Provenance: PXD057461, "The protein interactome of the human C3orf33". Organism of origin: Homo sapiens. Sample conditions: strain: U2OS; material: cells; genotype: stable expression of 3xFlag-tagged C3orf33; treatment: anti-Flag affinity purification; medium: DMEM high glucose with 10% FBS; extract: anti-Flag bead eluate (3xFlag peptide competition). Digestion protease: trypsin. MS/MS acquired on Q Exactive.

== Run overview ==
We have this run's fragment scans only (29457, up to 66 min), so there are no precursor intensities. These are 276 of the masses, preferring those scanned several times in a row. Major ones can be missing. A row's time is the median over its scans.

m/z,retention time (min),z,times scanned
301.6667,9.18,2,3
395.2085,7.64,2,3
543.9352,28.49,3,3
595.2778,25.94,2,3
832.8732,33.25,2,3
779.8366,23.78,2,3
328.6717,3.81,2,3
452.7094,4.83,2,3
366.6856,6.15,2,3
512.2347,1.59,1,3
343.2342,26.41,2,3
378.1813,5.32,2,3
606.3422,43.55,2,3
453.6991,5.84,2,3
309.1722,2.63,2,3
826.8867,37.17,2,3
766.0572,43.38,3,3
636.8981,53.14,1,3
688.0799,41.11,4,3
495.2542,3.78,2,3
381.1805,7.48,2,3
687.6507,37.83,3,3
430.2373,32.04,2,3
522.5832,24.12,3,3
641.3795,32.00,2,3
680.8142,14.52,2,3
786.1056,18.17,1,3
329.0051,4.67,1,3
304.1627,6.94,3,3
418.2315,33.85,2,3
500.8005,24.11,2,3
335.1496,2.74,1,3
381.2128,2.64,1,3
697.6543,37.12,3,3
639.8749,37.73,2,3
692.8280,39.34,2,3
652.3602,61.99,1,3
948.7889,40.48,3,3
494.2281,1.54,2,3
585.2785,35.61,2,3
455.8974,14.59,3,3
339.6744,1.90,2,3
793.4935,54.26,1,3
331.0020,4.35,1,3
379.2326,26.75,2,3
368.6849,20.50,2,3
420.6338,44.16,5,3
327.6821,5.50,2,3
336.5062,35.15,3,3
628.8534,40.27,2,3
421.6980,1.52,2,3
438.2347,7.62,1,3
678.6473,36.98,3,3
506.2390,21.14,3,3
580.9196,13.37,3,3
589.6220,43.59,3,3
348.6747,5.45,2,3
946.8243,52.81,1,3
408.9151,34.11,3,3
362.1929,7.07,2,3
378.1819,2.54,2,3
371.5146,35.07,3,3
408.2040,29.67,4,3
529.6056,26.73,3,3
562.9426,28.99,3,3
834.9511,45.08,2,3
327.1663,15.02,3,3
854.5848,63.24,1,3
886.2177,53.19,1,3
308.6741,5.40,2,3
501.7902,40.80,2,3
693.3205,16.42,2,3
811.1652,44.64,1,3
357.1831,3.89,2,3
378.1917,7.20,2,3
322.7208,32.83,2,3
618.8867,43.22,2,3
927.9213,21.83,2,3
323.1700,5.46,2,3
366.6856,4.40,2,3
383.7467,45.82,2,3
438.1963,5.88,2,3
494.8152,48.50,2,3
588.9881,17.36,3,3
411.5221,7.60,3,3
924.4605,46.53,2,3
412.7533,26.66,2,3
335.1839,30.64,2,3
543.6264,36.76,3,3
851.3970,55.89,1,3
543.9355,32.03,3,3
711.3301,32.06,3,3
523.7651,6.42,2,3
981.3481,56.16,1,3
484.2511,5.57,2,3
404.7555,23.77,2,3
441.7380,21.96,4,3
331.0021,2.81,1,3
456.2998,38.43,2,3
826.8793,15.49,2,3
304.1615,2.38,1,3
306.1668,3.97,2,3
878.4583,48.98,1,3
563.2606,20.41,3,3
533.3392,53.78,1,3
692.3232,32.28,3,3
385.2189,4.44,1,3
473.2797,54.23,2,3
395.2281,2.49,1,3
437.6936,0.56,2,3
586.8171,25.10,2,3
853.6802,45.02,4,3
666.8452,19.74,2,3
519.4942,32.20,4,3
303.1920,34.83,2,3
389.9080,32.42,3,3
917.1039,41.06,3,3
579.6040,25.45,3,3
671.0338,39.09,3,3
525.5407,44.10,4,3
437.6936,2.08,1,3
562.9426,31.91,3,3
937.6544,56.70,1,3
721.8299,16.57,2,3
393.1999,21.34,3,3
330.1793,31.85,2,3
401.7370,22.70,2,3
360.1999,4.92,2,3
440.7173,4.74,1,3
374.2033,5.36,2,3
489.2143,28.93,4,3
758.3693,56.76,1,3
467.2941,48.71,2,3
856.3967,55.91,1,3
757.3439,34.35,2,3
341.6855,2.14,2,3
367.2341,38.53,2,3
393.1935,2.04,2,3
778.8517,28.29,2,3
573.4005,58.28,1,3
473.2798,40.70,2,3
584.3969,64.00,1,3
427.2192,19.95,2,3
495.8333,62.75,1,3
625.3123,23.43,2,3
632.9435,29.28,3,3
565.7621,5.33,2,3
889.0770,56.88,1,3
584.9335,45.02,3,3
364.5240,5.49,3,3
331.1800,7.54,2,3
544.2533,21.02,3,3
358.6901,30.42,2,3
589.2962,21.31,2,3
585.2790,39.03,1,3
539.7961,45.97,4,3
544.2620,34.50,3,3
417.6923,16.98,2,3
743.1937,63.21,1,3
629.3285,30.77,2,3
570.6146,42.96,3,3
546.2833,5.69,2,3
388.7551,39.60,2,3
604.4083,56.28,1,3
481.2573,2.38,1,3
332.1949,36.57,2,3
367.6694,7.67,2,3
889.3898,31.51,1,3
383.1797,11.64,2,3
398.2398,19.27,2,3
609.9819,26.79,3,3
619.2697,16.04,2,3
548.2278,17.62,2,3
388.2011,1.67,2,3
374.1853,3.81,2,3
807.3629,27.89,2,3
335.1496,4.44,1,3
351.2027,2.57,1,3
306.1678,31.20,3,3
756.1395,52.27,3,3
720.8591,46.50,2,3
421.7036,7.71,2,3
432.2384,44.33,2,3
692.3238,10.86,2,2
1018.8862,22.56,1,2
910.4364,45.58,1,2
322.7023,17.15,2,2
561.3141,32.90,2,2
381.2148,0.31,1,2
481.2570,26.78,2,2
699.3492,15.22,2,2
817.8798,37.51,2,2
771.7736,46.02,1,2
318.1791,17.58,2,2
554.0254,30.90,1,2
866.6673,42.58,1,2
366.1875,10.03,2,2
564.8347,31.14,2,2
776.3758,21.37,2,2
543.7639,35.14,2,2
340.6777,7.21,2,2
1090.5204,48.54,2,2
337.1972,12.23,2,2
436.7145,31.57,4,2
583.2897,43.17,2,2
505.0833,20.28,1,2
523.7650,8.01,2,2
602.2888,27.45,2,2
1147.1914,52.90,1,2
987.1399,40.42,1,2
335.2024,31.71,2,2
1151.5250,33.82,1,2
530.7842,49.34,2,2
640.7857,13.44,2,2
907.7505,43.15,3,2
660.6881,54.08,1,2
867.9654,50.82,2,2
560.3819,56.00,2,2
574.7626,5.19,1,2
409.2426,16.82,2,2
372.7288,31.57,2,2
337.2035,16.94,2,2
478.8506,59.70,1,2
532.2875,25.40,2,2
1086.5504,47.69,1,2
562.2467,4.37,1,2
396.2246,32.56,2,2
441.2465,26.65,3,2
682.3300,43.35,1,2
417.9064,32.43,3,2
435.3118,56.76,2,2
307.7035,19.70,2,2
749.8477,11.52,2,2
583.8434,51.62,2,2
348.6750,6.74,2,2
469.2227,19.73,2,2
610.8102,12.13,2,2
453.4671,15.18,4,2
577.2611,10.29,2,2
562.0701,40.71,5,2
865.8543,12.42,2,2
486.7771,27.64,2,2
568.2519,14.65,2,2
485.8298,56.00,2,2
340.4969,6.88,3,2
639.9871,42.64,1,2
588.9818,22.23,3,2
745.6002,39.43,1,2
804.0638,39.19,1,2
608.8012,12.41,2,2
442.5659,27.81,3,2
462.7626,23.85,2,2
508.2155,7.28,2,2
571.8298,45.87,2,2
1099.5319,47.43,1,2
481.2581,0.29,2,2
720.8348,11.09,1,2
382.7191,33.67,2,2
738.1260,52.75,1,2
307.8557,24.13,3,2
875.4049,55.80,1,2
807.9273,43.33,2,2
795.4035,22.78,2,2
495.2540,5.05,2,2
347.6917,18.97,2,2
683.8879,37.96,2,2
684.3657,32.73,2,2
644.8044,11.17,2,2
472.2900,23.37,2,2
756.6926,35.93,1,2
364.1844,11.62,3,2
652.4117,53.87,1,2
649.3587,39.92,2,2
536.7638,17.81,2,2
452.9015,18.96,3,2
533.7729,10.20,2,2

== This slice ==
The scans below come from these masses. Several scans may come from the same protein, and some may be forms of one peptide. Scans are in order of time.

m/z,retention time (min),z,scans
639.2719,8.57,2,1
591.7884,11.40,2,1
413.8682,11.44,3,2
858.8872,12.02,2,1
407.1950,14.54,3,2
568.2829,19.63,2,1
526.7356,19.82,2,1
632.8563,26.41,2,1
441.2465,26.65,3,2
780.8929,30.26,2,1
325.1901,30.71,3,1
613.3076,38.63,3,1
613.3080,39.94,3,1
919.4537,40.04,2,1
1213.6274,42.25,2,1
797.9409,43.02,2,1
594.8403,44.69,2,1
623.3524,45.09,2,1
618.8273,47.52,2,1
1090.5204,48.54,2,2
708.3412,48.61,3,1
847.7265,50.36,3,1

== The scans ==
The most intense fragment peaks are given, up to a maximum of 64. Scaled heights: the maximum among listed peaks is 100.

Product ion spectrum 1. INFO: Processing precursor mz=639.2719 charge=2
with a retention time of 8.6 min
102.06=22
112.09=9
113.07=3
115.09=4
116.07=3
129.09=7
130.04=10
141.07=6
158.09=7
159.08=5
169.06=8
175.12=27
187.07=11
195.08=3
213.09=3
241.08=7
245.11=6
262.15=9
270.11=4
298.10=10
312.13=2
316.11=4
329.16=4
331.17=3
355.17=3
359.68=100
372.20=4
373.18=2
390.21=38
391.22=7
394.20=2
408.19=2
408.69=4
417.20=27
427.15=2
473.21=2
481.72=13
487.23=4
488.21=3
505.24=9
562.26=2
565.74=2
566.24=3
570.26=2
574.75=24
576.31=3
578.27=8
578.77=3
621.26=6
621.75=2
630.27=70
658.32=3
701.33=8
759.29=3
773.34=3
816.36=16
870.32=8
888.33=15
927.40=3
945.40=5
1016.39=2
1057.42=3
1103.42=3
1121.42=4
Proposed peptide: EGEEDGRDQSR 99%
Interpreted peaks: 102.06: a1, 112.09: immonium R-NH3, 158.09: y1-NH3, 159.08: a2, 169.06: b2-H2O, 175.12: y1, 187.07: b2, 262.15: y2, 298.10: b3-H2O, 316.11: b3, 329.16: internal-DGR, 331.17: y5++, 359.68: y6++, 372.20: y3-H2O, 373.18: y3-NH3, 390.21: y3, 408.19: y7-H2O++, 408.69: y7-NH3++, 417.20: y7++, 427.15: b4-H2O, 481.72: y8++, 487.23: y4-H2O, 488.21: y4-NH3, 505.24: y4, 565.74: y10-H2O++, 566.24: y10-NH3++, 574.75: y10++, 630.27: prec-H2O++, 701.33: y6-NH3, 816.36: y7-NH3, 870.32: b8-H2O, 888.33: b8, 945.40: y8-NH3, 1016.39: b9, 1103.42: b10

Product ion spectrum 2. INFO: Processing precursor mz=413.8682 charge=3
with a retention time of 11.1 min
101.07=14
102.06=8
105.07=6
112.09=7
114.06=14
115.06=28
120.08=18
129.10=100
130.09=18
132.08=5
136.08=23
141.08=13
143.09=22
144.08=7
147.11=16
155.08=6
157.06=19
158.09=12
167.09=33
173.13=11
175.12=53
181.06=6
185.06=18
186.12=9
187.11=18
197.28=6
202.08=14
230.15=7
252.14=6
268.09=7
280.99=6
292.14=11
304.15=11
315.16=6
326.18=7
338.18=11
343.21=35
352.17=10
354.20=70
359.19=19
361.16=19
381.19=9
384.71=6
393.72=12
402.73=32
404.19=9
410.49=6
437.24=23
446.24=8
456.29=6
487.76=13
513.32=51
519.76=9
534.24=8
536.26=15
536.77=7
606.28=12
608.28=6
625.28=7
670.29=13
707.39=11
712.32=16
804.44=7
Proposed peptide: SNM[Oxidation]SPH[Carbamidomethyl]GLPAR 90%
Interpreted peaks: 112.09: immonium R-NH3, 158.09: y1-NH3, 175.12: y1, 185.06: b2-NH3, 202.08: b2, 326.18: y3-NH3, 343.21: y3, 354.20: y6++, 402.73: y7++, 437.24: y8-H2O++, 446.24: y8++, 456.29: y4, 487.76: y9-CH4SO++, 513.32: y5, 519.76: y9++, 707.39: y6, 804.44: y7

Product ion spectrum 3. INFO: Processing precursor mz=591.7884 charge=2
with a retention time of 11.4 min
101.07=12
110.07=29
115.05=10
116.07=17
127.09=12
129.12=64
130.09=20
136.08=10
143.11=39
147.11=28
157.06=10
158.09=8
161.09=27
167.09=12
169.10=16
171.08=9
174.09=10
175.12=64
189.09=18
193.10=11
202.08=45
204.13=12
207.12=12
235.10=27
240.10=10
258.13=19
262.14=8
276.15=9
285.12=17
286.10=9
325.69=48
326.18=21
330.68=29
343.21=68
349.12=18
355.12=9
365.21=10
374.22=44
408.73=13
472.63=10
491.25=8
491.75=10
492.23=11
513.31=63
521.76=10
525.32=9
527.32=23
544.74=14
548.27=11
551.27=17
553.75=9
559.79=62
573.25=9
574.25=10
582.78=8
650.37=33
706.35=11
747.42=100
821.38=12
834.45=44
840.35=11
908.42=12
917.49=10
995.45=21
Compared with scan 2, the neutral mass is about 57.02 Da lighter. The peaks in common include scan 2's b2, y1, y3 and y5. Moved by the same mass, divided by the ion's charge: scan 2's y6 to 650.37, y6++ to 325.69, y7 to 747.42, y7++ to 374.22, y9++ to 491.25.
Proposed peptide: SNM[Oxidation]SPHGLPAR 99%
Interpreted peaks: 110.07: immonium H, 158.09: y1-NH3, 169.10: internal-PA, 174.09: a2, 175.12: y1, 202.08: b2, 285.12: b3-CH4SO, 325.69: y6++, 326.18: y3-NH3, 343.21: y3, 349.12: b3, 374.22: y7++, 408.73: y8-H2O++, 491.25: y9++, 491.75: y9++ iso1, 513.31: y5, 548.27: y10++, 559.79: prec-CH4SO++, 582.78: prec-H2O++, 650.37: y6, 747.42: y7, 834.45: y8, 840.35: b8, 917.49: y9-CH4SO

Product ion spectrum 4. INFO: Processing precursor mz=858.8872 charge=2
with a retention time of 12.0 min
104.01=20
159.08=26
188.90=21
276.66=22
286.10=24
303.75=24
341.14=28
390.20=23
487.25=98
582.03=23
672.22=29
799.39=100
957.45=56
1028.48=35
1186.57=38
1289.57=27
Proposed peptide: AEGDSAGTAGTPGGTPAGDK 90%
Interpreted peaks: 159.08: internal-SA, 341.14: internal-PAGD, 390.20: y4, 487.25: y5, 799.39: y9, 957.45: y11, 1028.48: y12, 1186.57: y14

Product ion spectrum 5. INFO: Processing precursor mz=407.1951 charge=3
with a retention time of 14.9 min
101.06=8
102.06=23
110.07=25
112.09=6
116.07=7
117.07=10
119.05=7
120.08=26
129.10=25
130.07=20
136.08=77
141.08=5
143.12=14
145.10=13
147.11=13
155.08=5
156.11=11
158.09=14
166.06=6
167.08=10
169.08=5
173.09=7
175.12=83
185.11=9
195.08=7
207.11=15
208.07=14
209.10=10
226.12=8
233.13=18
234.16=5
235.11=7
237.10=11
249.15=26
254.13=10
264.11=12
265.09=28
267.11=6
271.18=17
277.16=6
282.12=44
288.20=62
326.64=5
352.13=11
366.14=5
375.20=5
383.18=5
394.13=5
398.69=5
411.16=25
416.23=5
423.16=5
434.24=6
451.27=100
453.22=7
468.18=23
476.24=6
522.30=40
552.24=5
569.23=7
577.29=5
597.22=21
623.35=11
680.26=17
Proposed peptide: [Carbamidomethyl]-SHEGETAYIR 45%; alternatively SH[Carbamidomethyl]EGETAYIR 25%; alternatively something unlisted 30%
The doubt is over which residue is modified.
Interpreted peaks under the best match: 102.06: immonium E, 110.07: immonium H, 112.09: immonium R-NH3, 117.07: a1, 136.08: immonium Y, 145.10: internal-TA-CO, 155.08: internal-TA-H2O, 158.09: y1-NH3, 173.09: internal-TA, 175.12: y1, 207.11: internal-AY-CO, 235.11: internal-AY, 254.13: a2, 264.11: b2-H2O, 267.11: internal-HE, 271.18: y2-NH3, 277.16: internal-YI, 282.12: b2, 288.20: y2, 411.16: b3, 434.24: y3-NH3, 451.27: y3, 468.18: b4, 522.30: y4, 569.23: a5, 597.22: b5, 623.35: y5, 680.26: b6-H2O

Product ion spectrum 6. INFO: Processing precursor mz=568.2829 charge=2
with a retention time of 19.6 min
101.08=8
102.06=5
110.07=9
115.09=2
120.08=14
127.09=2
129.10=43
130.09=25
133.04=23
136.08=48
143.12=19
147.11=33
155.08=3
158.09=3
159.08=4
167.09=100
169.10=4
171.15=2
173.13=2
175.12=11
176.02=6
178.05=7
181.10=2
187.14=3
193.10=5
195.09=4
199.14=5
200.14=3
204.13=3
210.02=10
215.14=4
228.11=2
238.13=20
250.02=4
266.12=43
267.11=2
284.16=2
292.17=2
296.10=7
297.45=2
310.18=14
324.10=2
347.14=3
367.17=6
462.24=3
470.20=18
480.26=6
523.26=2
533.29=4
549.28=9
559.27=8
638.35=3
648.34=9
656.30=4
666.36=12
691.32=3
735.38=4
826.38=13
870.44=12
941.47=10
Proposed peptide: H[Carbamidomethyl]ATLSVC[Carbamidomethyl]YK 50%; alternatively [Carbamidomethyl]-HATLSVC[Carbamidomethyl]YK 35%
The doubt is over which residue is modified.
Interpreted peaks under the best match: 110.07: immonium H, 129.10: y1-H2O, 130.09: y1-NH3, 133.04: immonium C(cam), 136.08: immonium Y, 147.11: y1, 167.09: a1, 187.14: internal-TL-CO, 215.14: internal-TL, 238.13: a2, 266.12: b2, 292.17: y2-H2O, 296.10: internal-C[Carbamidomethyl]Y-CO, 310.18: y2, 324.10: internal-C[Carbamidomethyl]Y, 347.14: internal-SVC[Carbamidomethyl], 367.17: b3, 462.24: b4-H2O, 470.20: y3, 480.26: b4, 549.28: b5-H2O, 559.27: prec-H2O++, 648.34: b6-H2O, 656.30: y5, 666.36: b6, 826.38: b7, 870.44: y7, 941.47: y8

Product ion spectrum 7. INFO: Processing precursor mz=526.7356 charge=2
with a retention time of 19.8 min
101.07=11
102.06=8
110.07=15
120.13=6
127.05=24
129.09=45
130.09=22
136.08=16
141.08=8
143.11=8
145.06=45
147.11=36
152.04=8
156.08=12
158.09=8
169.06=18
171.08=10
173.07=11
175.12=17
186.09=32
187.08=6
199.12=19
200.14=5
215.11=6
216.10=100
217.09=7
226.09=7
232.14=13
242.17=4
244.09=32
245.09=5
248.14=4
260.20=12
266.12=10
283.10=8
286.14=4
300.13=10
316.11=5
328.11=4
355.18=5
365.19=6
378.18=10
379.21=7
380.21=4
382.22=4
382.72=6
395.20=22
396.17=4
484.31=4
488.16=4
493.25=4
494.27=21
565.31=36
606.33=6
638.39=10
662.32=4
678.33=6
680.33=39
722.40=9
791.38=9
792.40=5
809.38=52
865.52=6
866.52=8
Proposed peptide: [Carbamidomethyl]-DAEDAVYGR 65%; alternatively D[Carbamidomethyl]AEDAVYGR 5%; alternatively something unlisted 30%
The doubt is over which residue is modified.
Interpreted peaks under the best match: 102.06: immonium E, 136.08: immonium Y, 145.06: a1, 158.09: y1-NH3, 175.12: y1, 215.11: y2-NH3, 216.10: a2, 232.14: y2, 244.09: b2, 286.14: internal-DAV, 316.11: internal-AED, 378.18: y3-NH3, 395.20: y3, 488.16: b4, 494.27: y4, 565.31: y5, 680.33: y6, 809.38: y7

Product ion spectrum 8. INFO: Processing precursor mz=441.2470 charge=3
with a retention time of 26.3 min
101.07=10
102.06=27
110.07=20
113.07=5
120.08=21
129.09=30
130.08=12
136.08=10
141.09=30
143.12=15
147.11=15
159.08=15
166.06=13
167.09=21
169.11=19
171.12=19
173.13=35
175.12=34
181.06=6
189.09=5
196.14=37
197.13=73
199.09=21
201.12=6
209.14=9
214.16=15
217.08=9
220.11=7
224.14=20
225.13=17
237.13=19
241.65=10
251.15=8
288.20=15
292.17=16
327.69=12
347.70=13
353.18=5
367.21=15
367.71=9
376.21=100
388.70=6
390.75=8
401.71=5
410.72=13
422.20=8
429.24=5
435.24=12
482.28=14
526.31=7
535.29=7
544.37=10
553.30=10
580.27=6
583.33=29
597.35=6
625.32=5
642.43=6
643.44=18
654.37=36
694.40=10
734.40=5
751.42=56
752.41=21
Proposed peptide: QLESLPATH[Carbamidomethyl]IR 90%
Interpreted peaks: 101.07: a1, 102.06: immonium E, 110.07: immonium H, 173.13: internal-SL-CO, 175.12: y1, 189.09: internal-ES-CO, 201.12: internal-SL, 214.16: a2, 217.08: internal-ES, 224.14: b2-H2O, 225.13: b2-NH3, 241.65: y3++, 288.20: y2, 292.17: y4++, 327.69: y5++, 353.18: b3-H2O, 367.21: y6-H2O++, 376.21: y6++, 435.24: prec-H2O+++, 482.28: y3, 553.30: b5-H2O, 583.33: y4, 654.37: y5, 734.40: y6-NH3, 751.42: y6

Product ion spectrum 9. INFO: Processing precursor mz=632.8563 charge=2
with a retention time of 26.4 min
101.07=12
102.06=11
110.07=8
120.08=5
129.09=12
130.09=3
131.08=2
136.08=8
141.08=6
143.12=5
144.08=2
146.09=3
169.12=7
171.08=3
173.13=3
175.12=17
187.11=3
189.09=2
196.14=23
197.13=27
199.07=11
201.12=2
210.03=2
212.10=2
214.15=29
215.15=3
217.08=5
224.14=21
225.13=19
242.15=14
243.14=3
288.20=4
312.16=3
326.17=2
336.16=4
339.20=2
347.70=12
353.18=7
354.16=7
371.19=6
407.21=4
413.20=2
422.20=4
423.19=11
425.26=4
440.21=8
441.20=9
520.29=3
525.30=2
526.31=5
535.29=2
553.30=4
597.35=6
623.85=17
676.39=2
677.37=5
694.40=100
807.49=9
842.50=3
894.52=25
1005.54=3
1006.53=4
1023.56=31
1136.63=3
Compared with scan 8, the neutral mass is about 57.02 Da lighter. The peaks in common include that scan's y1 and y2. Shifted by that mass, divided by the ion's charge: that scan's y3 to 425.26, y4 to 526.31, y5 to 597.35, y6 to 694.40, y6++ to 347.70.
Proposed peptide: QLESLPATHIR 99%
Interpreted peaks: 101.07: a1, 102.06: immonium E, 110.07: immonium H, 173.13: internal-SL-CO, 175.12: y1, 189.09: internal-ES-CO, 199.07: internal-ES-H2O, 201.12: internal-SL, 214.15: a2, 217.08: internal-ES, 224.14: b2-H2O, 225.13: b2-NH3, 242.15: b2, 288.20: y2, 347.70: y6++, 353.18: b3-H2O, 354.16: b3-NH3, 371.19: b3, 407.21: internal-PATH, 425.26: y3, 440.21: b4-H2O, 441.20: b4-NH3, 520.29: internal-PATHI, 526.31: y4, 553.30: b5-H2O, 597.35: y5, 623.85: prec-H2O++, 676.39: y6-H2O, 677.37: y6-NH3, 694.40: y6, 807.49: y7, 894.52: y8, 1005.54: y9-H2O, 1006.53: y9-NH3, 1023.56: y9, 1136.63: y10

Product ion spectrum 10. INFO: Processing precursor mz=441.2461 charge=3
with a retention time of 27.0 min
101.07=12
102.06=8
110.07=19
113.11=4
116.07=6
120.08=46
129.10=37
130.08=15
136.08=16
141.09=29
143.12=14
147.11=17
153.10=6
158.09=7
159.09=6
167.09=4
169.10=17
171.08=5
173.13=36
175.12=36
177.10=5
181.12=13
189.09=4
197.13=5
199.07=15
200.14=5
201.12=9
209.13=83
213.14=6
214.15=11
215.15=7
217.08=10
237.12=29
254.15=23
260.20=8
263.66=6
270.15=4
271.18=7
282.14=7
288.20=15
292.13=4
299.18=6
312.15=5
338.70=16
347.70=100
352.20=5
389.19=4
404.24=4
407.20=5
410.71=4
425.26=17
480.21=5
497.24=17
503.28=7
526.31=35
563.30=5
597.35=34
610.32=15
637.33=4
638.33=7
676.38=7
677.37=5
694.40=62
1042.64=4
Against scan 9, the neutral mass is about 57.02 Da heavier. Shared peaks include that scan's y1, y2, y3, y4, y5, y6 and y6++.
Proposed peptide: [Carbamidomethyl]-QLESLPATHIR 70%; alternatively something unlisted 30%
Interpreted peaks: 101.07: immonium Q, 102.06: immonium E, 110.07: immonium H, 158.09: a1, 169.10: internal-PA, 173.13: internal-SL-CO, 175.12: y1, 189.09: internal-ES-CO, 199.07: internal-ES-H2O, 201.12: internal-SL, 213.14: y3++, 217.08: internal-ES, 263.66: y4++, 270.15: internal-PAT, 271.18: a2, 282.14: b2-NH3, 288.20: y2, 338.70: y6-H2O++, 347.70: y6++, 352.20: internal-THI, 404.24: y7++, 407.20: internal-PATH, 425.26: y3, 497.24: b4-H2O, 503.28: y9-H2O++, 526.31: y4, 597.35: y5, 610.32: b5-H2O, 676.38: y6-H2O, 677.37: y6-NH3, 694.40: y6

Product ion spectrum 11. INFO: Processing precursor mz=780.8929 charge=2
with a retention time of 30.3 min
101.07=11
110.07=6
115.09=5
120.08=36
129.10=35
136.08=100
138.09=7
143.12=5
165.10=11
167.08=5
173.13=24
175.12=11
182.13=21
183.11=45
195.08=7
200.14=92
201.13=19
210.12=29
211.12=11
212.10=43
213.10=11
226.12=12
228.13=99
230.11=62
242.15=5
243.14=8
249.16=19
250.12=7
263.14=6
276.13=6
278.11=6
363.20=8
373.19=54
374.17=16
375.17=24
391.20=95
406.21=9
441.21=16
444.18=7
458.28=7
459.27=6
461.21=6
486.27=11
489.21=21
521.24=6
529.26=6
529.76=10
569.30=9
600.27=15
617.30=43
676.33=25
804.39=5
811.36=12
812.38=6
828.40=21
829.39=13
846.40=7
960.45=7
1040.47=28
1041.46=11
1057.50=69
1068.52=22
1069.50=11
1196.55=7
Proposed peptide: QVYIPNYNKPNPN 99%
Interpreted peaks: 101.07: a1, 136.08: immonium Y, 200.14: a2, 210.12: b2-H2O, 212.10: y2-H2O, 228.13: b2, 230.11: y2, 243.14: internal-NK, 250.12: internal-NY-CO, 263.14: internal-VY, 278.11: internal-NY, 363.20: a3, 373.19: b3-H2O, 374.17: b3-NH3, 375.17: internal-PNY, 391.20: b3, 406.21: internal-YNK, 441.21: y4, 486.27: b4-H2O, 489.21: internal-PNYN, 529.26: y9++, 569.30: y5, 617.30: internal-PNYNK, 846.40: y7, 960.45: y8, 1040.47: y9-NH3, 1057.50: y9

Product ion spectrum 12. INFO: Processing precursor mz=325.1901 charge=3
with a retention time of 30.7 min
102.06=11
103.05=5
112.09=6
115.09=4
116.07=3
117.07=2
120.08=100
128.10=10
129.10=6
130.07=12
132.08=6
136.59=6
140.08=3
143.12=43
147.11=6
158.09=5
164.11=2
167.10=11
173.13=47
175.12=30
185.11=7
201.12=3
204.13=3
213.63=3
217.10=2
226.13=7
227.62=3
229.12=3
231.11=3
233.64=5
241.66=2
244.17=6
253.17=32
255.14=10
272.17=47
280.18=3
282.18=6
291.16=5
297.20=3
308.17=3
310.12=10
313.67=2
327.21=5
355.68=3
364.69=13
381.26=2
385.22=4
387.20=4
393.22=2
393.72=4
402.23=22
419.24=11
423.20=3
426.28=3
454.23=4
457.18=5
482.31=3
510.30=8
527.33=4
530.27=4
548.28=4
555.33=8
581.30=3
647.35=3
Proposed peptide: [Carbamidomethyl]-LRVEFPR 80%; alternatively something unlisted 20%
Interpreted peaks: 102.06: immonium E, 112.09: immonium R-NH3, 120.08: immonium F, 136.59: y2++, 143.12: a1, 158.09: y1-NH3, 164.11: b2++, 175.12: y1, 201.12: internal-VE-CO, 229.12: internal-VE, 255.14: y2-NH3, 272.17: y2, 327.21: b2, 385.22: internal-RVE, 393.22: y6-H2O++, 393.72: y6-NH3++, 402.23: y6++, 419.24: y3, 426.28: b3, 527.33: a4, 530.27: y4-H2O, 548.28: y4, 555.33: b4, 647.35: y5

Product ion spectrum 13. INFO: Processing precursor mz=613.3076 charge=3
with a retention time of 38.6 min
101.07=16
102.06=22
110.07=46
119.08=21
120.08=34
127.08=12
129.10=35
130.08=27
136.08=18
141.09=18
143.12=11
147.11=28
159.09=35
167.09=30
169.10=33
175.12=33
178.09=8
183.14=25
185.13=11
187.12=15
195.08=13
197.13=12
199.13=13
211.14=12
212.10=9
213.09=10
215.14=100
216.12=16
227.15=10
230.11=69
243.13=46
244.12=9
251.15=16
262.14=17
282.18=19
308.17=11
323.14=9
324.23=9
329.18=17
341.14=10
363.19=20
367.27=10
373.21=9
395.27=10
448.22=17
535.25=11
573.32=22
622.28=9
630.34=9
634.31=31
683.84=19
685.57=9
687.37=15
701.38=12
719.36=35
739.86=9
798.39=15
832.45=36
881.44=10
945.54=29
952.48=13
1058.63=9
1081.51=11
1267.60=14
Proposed peptide: LETQVWEAH[Carbamidomethyl]NPLTDK 90%
Interpreted peaks: 101.07: immonium Q, 102.06: immonium E, 110.07: immonium H, 215.14: a2, 243.13: b2, 262.14: y2, 329.18: internal-TQV, 363.19: y3, 573.32: y5, 634.31: y10++, 683.84: y11++, 687.37: y6, 798.39: y13++, 881.44: y7, 952.48: y8, 1081.51: y9, 1267.60: y10

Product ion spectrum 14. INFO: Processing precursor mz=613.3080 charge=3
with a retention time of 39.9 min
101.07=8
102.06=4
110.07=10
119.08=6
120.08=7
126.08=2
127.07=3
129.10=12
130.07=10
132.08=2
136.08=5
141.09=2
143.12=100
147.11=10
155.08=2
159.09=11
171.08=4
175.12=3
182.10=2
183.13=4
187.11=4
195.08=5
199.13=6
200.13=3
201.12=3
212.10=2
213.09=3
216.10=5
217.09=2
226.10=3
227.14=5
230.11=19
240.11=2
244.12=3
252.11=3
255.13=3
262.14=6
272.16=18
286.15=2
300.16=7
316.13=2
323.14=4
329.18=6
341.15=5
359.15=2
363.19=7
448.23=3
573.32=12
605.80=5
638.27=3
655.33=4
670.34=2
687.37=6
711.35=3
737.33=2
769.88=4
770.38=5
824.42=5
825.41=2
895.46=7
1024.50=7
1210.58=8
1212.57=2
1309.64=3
Same precursor as scan 13. A modification may sit on another residue here, which would move the fragments between the two sites. Recurring here: scan 13's y2, y3, y5 and y6.
Proposed peptide: [Carbamidomethyl]-LETQVWEAHNPLTDK 60%; alternatively LE[Carbamidomethyl]TQVWEAHNPLTDK 15%; alternatively something unlisted 25%
The doubt is over which residue is modified.
Interpreted peaks under the best match: 110.07: immonium H, 143.12: a1, 159.09: immonium W, 212.10: internal-NP, 230.11: internal-TQ, 252.11: internal-HN, 262.14: y2, 272.16: a2, 286.15: internal-VW, 300.16: b2, 316.13: internal-WE, 329.18: internal-TQV, 341.15: internal-ETQ-H2O, 359.15: internal-ETQ, 363.19: y3, 448.23: y8++, 573.32: y5, 605.80: y10++, 655.33: y11++, 670.34: y6-NH3, 687.37: y6, 769.88: y13++, 770.38: y13++ iso1, 824.42: y7, 895.46: y8, 1024.50: y9, 1210.58: y10, 1309.64: y11

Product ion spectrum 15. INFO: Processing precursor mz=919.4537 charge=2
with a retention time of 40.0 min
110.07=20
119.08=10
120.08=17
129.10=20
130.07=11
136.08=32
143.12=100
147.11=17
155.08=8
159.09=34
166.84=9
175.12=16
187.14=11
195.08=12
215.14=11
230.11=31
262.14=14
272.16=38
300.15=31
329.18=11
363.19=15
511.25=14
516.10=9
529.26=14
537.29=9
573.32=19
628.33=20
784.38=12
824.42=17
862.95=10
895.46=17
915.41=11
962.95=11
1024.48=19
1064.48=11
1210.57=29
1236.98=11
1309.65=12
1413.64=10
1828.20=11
The same neutral mass as scan 13, in a different charge state. A modification may sit on another residue here, which would move the fragments between the two sites. Recurring here: that scan's y2, y3 and y5.
Proposed peptide: [Carbamidomethyl]-LETQVWEAHNPLTDK 70%; alternatively something unlisted 30%
Interpreted peaks: 110.07: immonium H, 129.10: y1-H2O, 143.12: a1, 147.11: y1, 159.09: immonium W, 187.14: internal-LT-CO, 215.14: internal-LT, 230.11: internal-TQ, 262.14: y2, 272.16: a2, 300.15: b2, 329.18: internal-TQV, 363.19: y3, 511.25: b4-H2O, 529.26: b4, 573.32: y5, 628.33: b5, 824.42: y7, 895.46: y8, 1210.57: y10, 1309.65: y11

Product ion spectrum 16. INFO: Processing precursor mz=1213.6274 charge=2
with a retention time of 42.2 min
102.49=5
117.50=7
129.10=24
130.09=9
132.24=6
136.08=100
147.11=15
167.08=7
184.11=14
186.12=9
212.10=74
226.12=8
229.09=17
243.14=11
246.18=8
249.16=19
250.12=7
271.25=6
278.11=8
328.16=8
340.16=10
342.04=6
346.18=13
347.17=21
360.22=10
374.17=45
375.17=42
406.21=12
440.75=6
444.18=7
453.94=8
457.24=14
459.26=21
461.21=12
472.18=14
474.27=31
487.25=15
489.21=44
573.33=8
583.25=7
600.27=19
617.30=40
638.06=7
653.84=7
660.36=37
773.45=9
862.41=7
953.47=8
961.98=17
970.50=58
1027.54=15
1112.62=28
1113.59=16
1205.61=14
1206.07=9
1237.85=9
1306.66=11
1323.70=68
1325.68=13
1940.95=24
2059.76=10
Proposed peptide: [Gln->pyro-Glu]-QVYIPNYNKPNPNQISVNNVK 99%
Interpreted peaks: 129.10: y1-H2O, 130.09: y1-NH3, 136.08: immonium Y, 147.11: y1, 184.11: internal-PN-CO, 212.10: internal-PN, 229.09: internal-NN, 243.14: internal-NK, 246.18: y2, 250.12: internal-NY-CO, 278.11: internal-NY, 328.16: internal-VNN, 340.16: internal-PNQ, 346.18: a3, 360.22: y3, 374.17: b3, 375.17: internal-PNY, 406.21: internal-YNK, 457.24: y4-NH3, 459.26: a4, 474.27: y4, 487.25: b4, 489.21: internal-PNYN, 573.33: y5, 617.30: internal-PNYNK, 653.84: y12-NH3++, 660.36: y6, 773.45: y7, 961.98: y17-NH3++, 970.50: y17++, 1306.66: y12-NH3, 1323.70: y12

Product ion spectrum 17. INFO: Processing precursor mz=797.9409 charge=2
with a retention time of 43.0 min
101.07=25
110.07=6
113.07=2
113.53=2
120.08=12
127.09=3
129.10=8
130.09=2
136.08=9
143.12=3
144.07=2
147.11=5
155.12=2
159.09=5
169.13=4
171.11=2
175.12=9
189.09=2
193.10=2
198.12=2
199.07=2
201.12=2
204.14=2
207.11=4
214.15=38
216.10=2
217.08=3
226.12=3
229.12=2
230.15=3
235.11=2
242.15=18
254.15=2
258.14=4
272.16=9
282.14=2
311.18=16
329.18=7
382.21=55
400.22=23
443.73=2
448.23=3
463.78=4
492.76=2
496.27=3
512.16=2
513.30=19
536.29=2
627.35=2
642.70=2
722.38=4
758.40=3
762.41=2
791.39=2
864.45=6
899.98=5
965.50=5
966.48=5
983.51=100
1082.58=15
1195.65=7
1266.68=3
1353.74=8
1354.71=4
Proposed peptide: [Carbamidomethyl]-AISALVPQGGPVLC[Carbamidomethyl]R 70%; alternatively something unlisted 30%
Interpreted peaks: 101.07: a1, 175.12: y1, 198.12: internal-PQ-CO, 201.12: internal-IS, 214.15: a2, 226.12: internal-PQ, 242.15: b2, 254.15: internal-GPV, 272.16: internal-ISA, 329.18: b3, 382.21: b4-H2O, 400.22: b4, 443.73: y8++, 448.23: y3, 513.30: b5, 758.40: y7, 966.48: y9-NH3, 983.51: y9, 1082.58: y10, 1353.74: y13

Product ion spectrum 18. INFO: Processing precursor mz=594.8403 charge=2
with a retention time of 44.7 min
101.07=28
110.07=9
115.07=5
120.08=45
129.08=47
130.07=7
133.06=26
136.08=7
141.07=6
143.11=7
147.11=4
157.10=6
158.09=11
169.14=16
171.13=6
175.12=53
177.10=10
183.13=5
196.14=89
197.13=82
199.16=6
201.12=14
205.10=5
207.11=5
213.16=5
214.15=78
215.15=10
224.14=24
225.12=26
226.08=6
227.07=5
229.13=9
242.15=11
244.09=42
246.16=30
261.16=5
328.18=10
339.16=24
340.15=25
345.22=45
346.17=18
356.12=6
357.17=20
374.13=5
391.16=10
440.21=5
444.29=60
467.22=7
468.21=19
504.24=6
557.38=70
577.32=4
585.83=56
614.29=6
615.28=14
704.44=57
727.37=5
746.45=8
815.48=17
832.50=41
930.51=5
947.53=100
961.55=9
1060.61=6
Proposed peptide: QIDQFLVVAR 99%
Interpreted peaks: 101.07: a1, 120.08: immonium F, 158.09: y1-NH3, 175.12: y1, 213.16: internal-LV, 214.15: a2, 224.14: b2-H2O, 225.12: b2-NH3, 229.13: y2-NH3, 242.15: b2, 244.09: internal-DQ, 246.16: y2, 261.16: internal-FL, 339.16: b3-H2O, 340.15: b3-NH3, 345.22: y3, 391.16: internal-DQF, 444.29: y4, 467.22: b4-H2O, 468.21: b4-NH3, 504.24: internal-IDQF, 557.38: y5, 585.83: prec-H2O++, 614.29: b5-H2O, 615.28: b5-NH3, 704.44: y6, 727.37: b6-H2O, 815.48: y7-NH3, 832.50: y7, 930.51: y8-NH3, 947.53: y8, 1060.61: y9

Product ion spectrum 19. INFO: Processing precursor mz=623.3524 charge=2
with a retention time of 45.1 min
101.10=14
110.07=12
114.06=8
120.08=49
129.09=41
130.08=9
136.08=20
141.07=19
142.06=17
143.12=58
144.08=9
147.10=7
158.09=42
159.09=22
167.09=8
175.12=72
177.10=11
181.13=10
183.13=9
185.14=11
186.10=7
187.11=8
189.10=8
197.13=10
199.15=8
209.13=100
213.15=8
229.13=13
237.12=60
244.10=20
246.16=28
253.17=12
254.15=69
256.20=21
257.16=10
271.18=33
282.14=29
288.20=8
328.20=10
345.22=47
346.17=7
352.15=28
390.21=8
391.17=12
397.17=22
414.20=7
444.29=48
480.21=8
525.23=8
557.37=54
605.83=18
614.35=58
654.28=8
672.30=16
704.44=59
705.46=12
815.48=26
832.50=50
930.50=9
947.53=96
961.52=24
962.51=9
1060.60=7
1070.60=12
Proposed peptide: [Carbamidomethyl]-QIDQFLVVAR 50%; alternatively something unlisted 50%
Interpreted peaks: 120.08: immonium F, 158.09: a1, 175.12: y1, 229.13: y2-NH3, 246.16: y2, 271.18: a2, 282.14: b2-NH3, 328.20: y3-NH3, 345.22: y3, 397.17: b3-NH3, 414.20: b3, 444.29: y4, 525.23: b4-NH3, 557.37: y5, 614.35: prec-H2O++, 672.30: b5-NH3, 704.44: y6, 815.48: y7-NH3, 832.50: y7, 930.50: y8-NH3, 947.53: y8

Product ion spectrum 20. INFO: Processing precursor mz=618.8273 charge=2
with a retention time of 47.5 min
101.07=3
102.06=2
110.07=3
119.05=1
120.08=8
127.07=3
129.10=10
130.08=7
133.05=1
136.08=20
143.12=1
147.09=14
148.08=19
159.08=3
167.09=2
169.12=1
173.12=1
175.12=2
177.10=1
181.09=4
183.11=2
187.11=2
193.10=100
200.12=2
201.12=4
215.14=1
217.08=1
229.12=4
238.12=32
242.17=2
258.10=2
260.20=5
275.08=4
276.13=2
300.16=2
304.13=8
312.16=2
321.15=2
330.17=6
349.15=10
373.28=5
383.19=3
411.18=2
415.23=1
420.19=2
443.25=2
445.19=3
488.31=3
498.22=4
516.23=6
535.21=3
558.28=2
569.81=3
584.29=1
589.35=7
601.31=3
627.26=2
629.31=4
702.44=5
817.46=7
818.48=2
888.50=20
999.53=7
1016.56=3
Proposed peptide: [Carbamidomethyl]-YQADITDLLK 90%
Interpreted peaks: 101.07: immonium Q, 129.10: y1-H2O, 136.08: immonium Y, 193.10: a1, 201.12: internal-DI-CO, 215.14: internal-IT, 217.08: internal-TD, 229.12: internal-DI, 260.20: y2, 300.16: internal-ADI, 312.16: internal-DIT-H2O, 321.15: a2, 330.17: internal-DIT, 349.15: b2, 373.28: y3, 420.19: b3, 443.25: internal-ITDL, 445.19: internal-DITD, 488.31: y4, 535.21: b4, 589.35: y5, 702.44: y6, 817.46: y7, 888.50: y8, 999.53: y9-NH3, 1016.56: y9

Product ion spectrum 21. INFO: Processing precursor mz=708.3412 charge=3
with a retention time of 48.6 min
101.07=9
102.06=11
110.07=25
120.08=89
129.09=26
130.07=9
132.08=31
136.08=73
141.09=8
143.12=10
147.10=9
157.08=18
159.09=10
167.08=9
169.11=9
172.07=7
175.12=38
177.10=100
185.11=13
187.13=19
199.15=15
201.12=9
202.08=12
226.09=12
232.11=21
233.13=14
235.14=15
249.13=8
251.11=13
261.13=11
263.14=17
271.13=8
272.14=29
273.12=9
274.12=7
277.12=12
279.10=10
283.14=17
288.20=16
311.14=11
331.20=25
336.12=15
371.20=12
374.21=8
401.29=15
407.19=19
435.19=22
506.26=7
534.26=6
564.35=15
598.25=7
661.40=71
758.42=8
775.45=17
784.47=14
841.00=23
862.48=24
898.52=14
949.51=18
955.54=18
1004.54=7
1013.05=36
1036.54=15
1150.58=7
Proposed peptide: VGDYVYFENSSSNPYLIR 99%
Interpreted peaks: 102.06: immonium E, 120.08: immonium F, 136.08: immonium Y, 175.12: y1, 288.20: y2, 336.12: internal-GDY, 374.21: internal-PYL, 401.29: y3, 407.19: a4, 435.19: b4, 506.26: a5, 534.26: b5, 564.35: y4, 661.40: y5, 758.42: y6-NH3, 775.45: y6, 862.48: y7, 949.51: y8, 1036.54: y9, 1150.58: y10

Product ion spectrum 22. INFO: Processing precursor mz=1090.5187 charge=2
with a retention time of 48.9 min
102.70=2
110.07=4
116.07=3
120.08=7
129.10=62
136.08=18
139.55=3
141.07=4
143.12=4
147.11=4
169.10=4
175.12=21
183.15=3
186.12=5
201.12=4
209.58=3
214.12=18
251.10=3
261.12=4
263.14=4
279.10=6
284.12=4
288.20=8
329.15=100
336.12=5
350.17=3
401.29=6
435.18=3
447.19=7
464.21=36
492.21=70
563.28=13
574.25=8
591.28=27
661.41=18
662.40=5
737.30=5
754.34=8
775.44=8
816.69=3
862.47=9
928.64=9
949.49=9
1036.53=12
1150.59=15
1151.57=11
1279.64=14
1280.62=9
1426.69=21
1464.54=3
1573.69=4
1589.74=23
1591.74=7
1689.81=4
Compared with scan 21, the neutral mass is about 57.02 Da heavier. Recurring here: scan 21's y2, y3, y5, y6, y7, y8, y9 and y10. Moved by the same mass: scan 21's b4 to 492.21, b5 to 591.28.
Proposed peptide: [Carbamidomethyl]-VGDYVYFENSSSNPYLIR 70%; alternatively something unlisted 30%
Interpreted peaks: 120.08: immonium F, 129.10: a1, 136.08: immonium Y, 175.12: y1, 186.12: a2, 214.12: b2, 251.10: internal-DY-CO, 261.12: internal-PY, 263.14: internal-YV, 279.10: internal-DY, 288.20: y2, 329.15: b3, 336.12: internal-GDY, 401.29: y3, 435.18: internal-GDYV, 464.21: a4, 492.21: b4, 563.28: a5, 591.28: b5, 661.41: y5, 754.34: b6, 775.44: y6, 862.47: y7, 949.49: y8, 1036.53: y9, 1150.59: y10, 1279.64: y11, 1426.69: y12, 1589.74: y13

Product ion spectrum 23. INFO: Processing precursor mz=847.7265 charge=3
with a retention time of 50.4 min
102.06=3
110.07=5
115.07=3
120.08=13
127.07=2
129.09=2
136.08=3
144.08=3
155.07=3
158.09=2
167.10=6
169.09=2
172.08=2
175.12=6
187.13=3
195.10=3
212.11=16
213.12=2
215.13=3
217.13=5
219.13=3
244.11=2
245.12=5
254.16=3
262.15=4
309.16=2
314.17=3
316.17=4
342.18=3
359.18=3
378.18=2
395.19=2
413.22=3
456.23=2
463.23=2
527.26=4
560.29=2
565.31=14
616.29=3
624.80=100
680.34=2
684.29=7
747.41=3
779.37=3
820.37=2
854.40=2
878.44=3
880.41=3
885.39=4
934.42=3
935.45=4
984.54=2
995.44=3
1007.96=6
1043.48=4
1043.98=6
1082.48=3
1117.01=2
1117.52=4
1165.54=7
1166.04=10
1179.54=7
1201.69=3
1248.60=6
Proposed peptide: GGPPFAFVEFEDPRDAEDAVYGR 99%
Interpreted peaks: 102.06: immonium E, 136.08: immonium Y, 158.09: y1-NH3, 175.12: y1, 254.16: internal-PR, 309.16: b4, 316.17: internal-PFA, 342.18: internal-PPF, 378.18: y3-NH3, 413.22: internal-PPFA, 456.23: b5, 463.23: internal-PFAF, 527.26: b6, 560.29: internal-PPFAF, 565.31: y5, 616.29: y11-NH3++, 624.80: y11++, 680.34: y6, 684.29: internal-PRDAED, 820.37: y14++, 880.41: y8, 934.42: y16++, 995.44: y9, 1007.96: y17++, 1043.48: y18++, 1043.98: y18++ iso1, 1117.01: y19++, 1117.52: y19++ iso1, 1165.54: y20++, 1166.04: y20++ iso1, 1248.60: y11

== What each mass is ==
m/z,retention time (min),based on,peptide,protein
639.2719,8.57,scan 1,EGEEDGRDQSR,MTA1
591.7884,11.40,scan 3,SNM[Oxidation]SPHGLPAR,MTA1
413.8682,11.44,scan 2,SNM[Oxidation]SPH[Carbamidomethyl]GLPAR,MTA1
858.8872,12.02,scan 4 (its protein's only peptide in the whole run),AEGDSAGTAGTPGGTPAGDK,SMARCD2 (rests on one peptide)
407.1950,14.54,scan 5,[Carbamidomethyl]-SHEGETAYIR (only a guess),"SRSF1, if the peptide is right"
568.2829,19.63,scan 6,H[Carbamidomethyl]ATLSVC[Carbamidomethyl]YK (site uncertain),MTA1
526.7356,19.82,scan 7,[Carbamidomethyl]-DAEDAVYGR (uncertain),"SRSF1, if the peptide is right"
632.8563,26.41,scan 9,QLESLPATHIR,MTA1
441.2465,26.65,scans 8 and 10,QLESLPATH[Carbamidomethyl]IR,MTA1
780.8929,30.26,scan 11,QVYIPNYNKPNPN,MTA1
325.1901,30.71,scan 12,[Carbamidomethyl]-LRVEFPR (uncertain),"SRSF1 (or a close relative), if the peptide is right"
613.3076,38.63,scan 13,LETQVWEAH[Carbamidomethyl]NPLTDK,MTA1
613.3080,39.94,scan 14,[Carbamidomethyl]-LETQVWEAHNPLTDK (uncertain),"MTA1, if the peptide is right"
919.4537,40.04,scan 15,[Carbamidomethyl]-LETQVWEAHNPLTDK (uncertain),"MTA1, if the peptide is right"
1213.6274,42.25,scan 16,[Gln->pyro-Glu]-QVYIPNYNKPNPNQISVNNVK,MTA1
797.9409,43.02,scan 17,[Carbamidomethyl]-AISALVPQGGPVLC[Carbamidomethyl]R (uncertain),"MTA1, if the peptide is right"
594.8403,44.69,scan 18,QIDQFLVVAR,MTA1 (or a close relative)
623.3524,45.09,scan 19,[Carbamidomethyl]-QIDQFLVVAR (only a guess),"MTA1 (or a close relative), if the peptide is right"
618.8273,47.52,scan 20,[Carbamidomethyl]-YQADITDLLK,MTA1
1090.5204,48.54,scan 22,[Carbamidomethyl]-VGDYVYFENSSSNPYLIR (uncertain),"MTA1 (or a close relative), if the peptide is right"
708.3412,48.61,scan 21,VGDYVYFENSSSNPYLIR,MTA1 (or a close relative)
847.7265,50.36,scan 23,GGPPFAFVEFEDPRDAEDAVYGR,SRSF1

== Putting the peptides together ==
- Scans 1, 2, 3, 6, 8, 9, 11, 13, 16, 18, 20 and 21: 10 peptides of Metastasis-associated protein MTA1 (MTA1, Q13330). These scans cover residues 8-25, 62-70, 113-123, 173-218, 353-373 and 446-456 of its 715 residues. 2 of the peptides could also come from a close relative. Scans 10, 14, 15, 17, 19 and 22 may belong here too.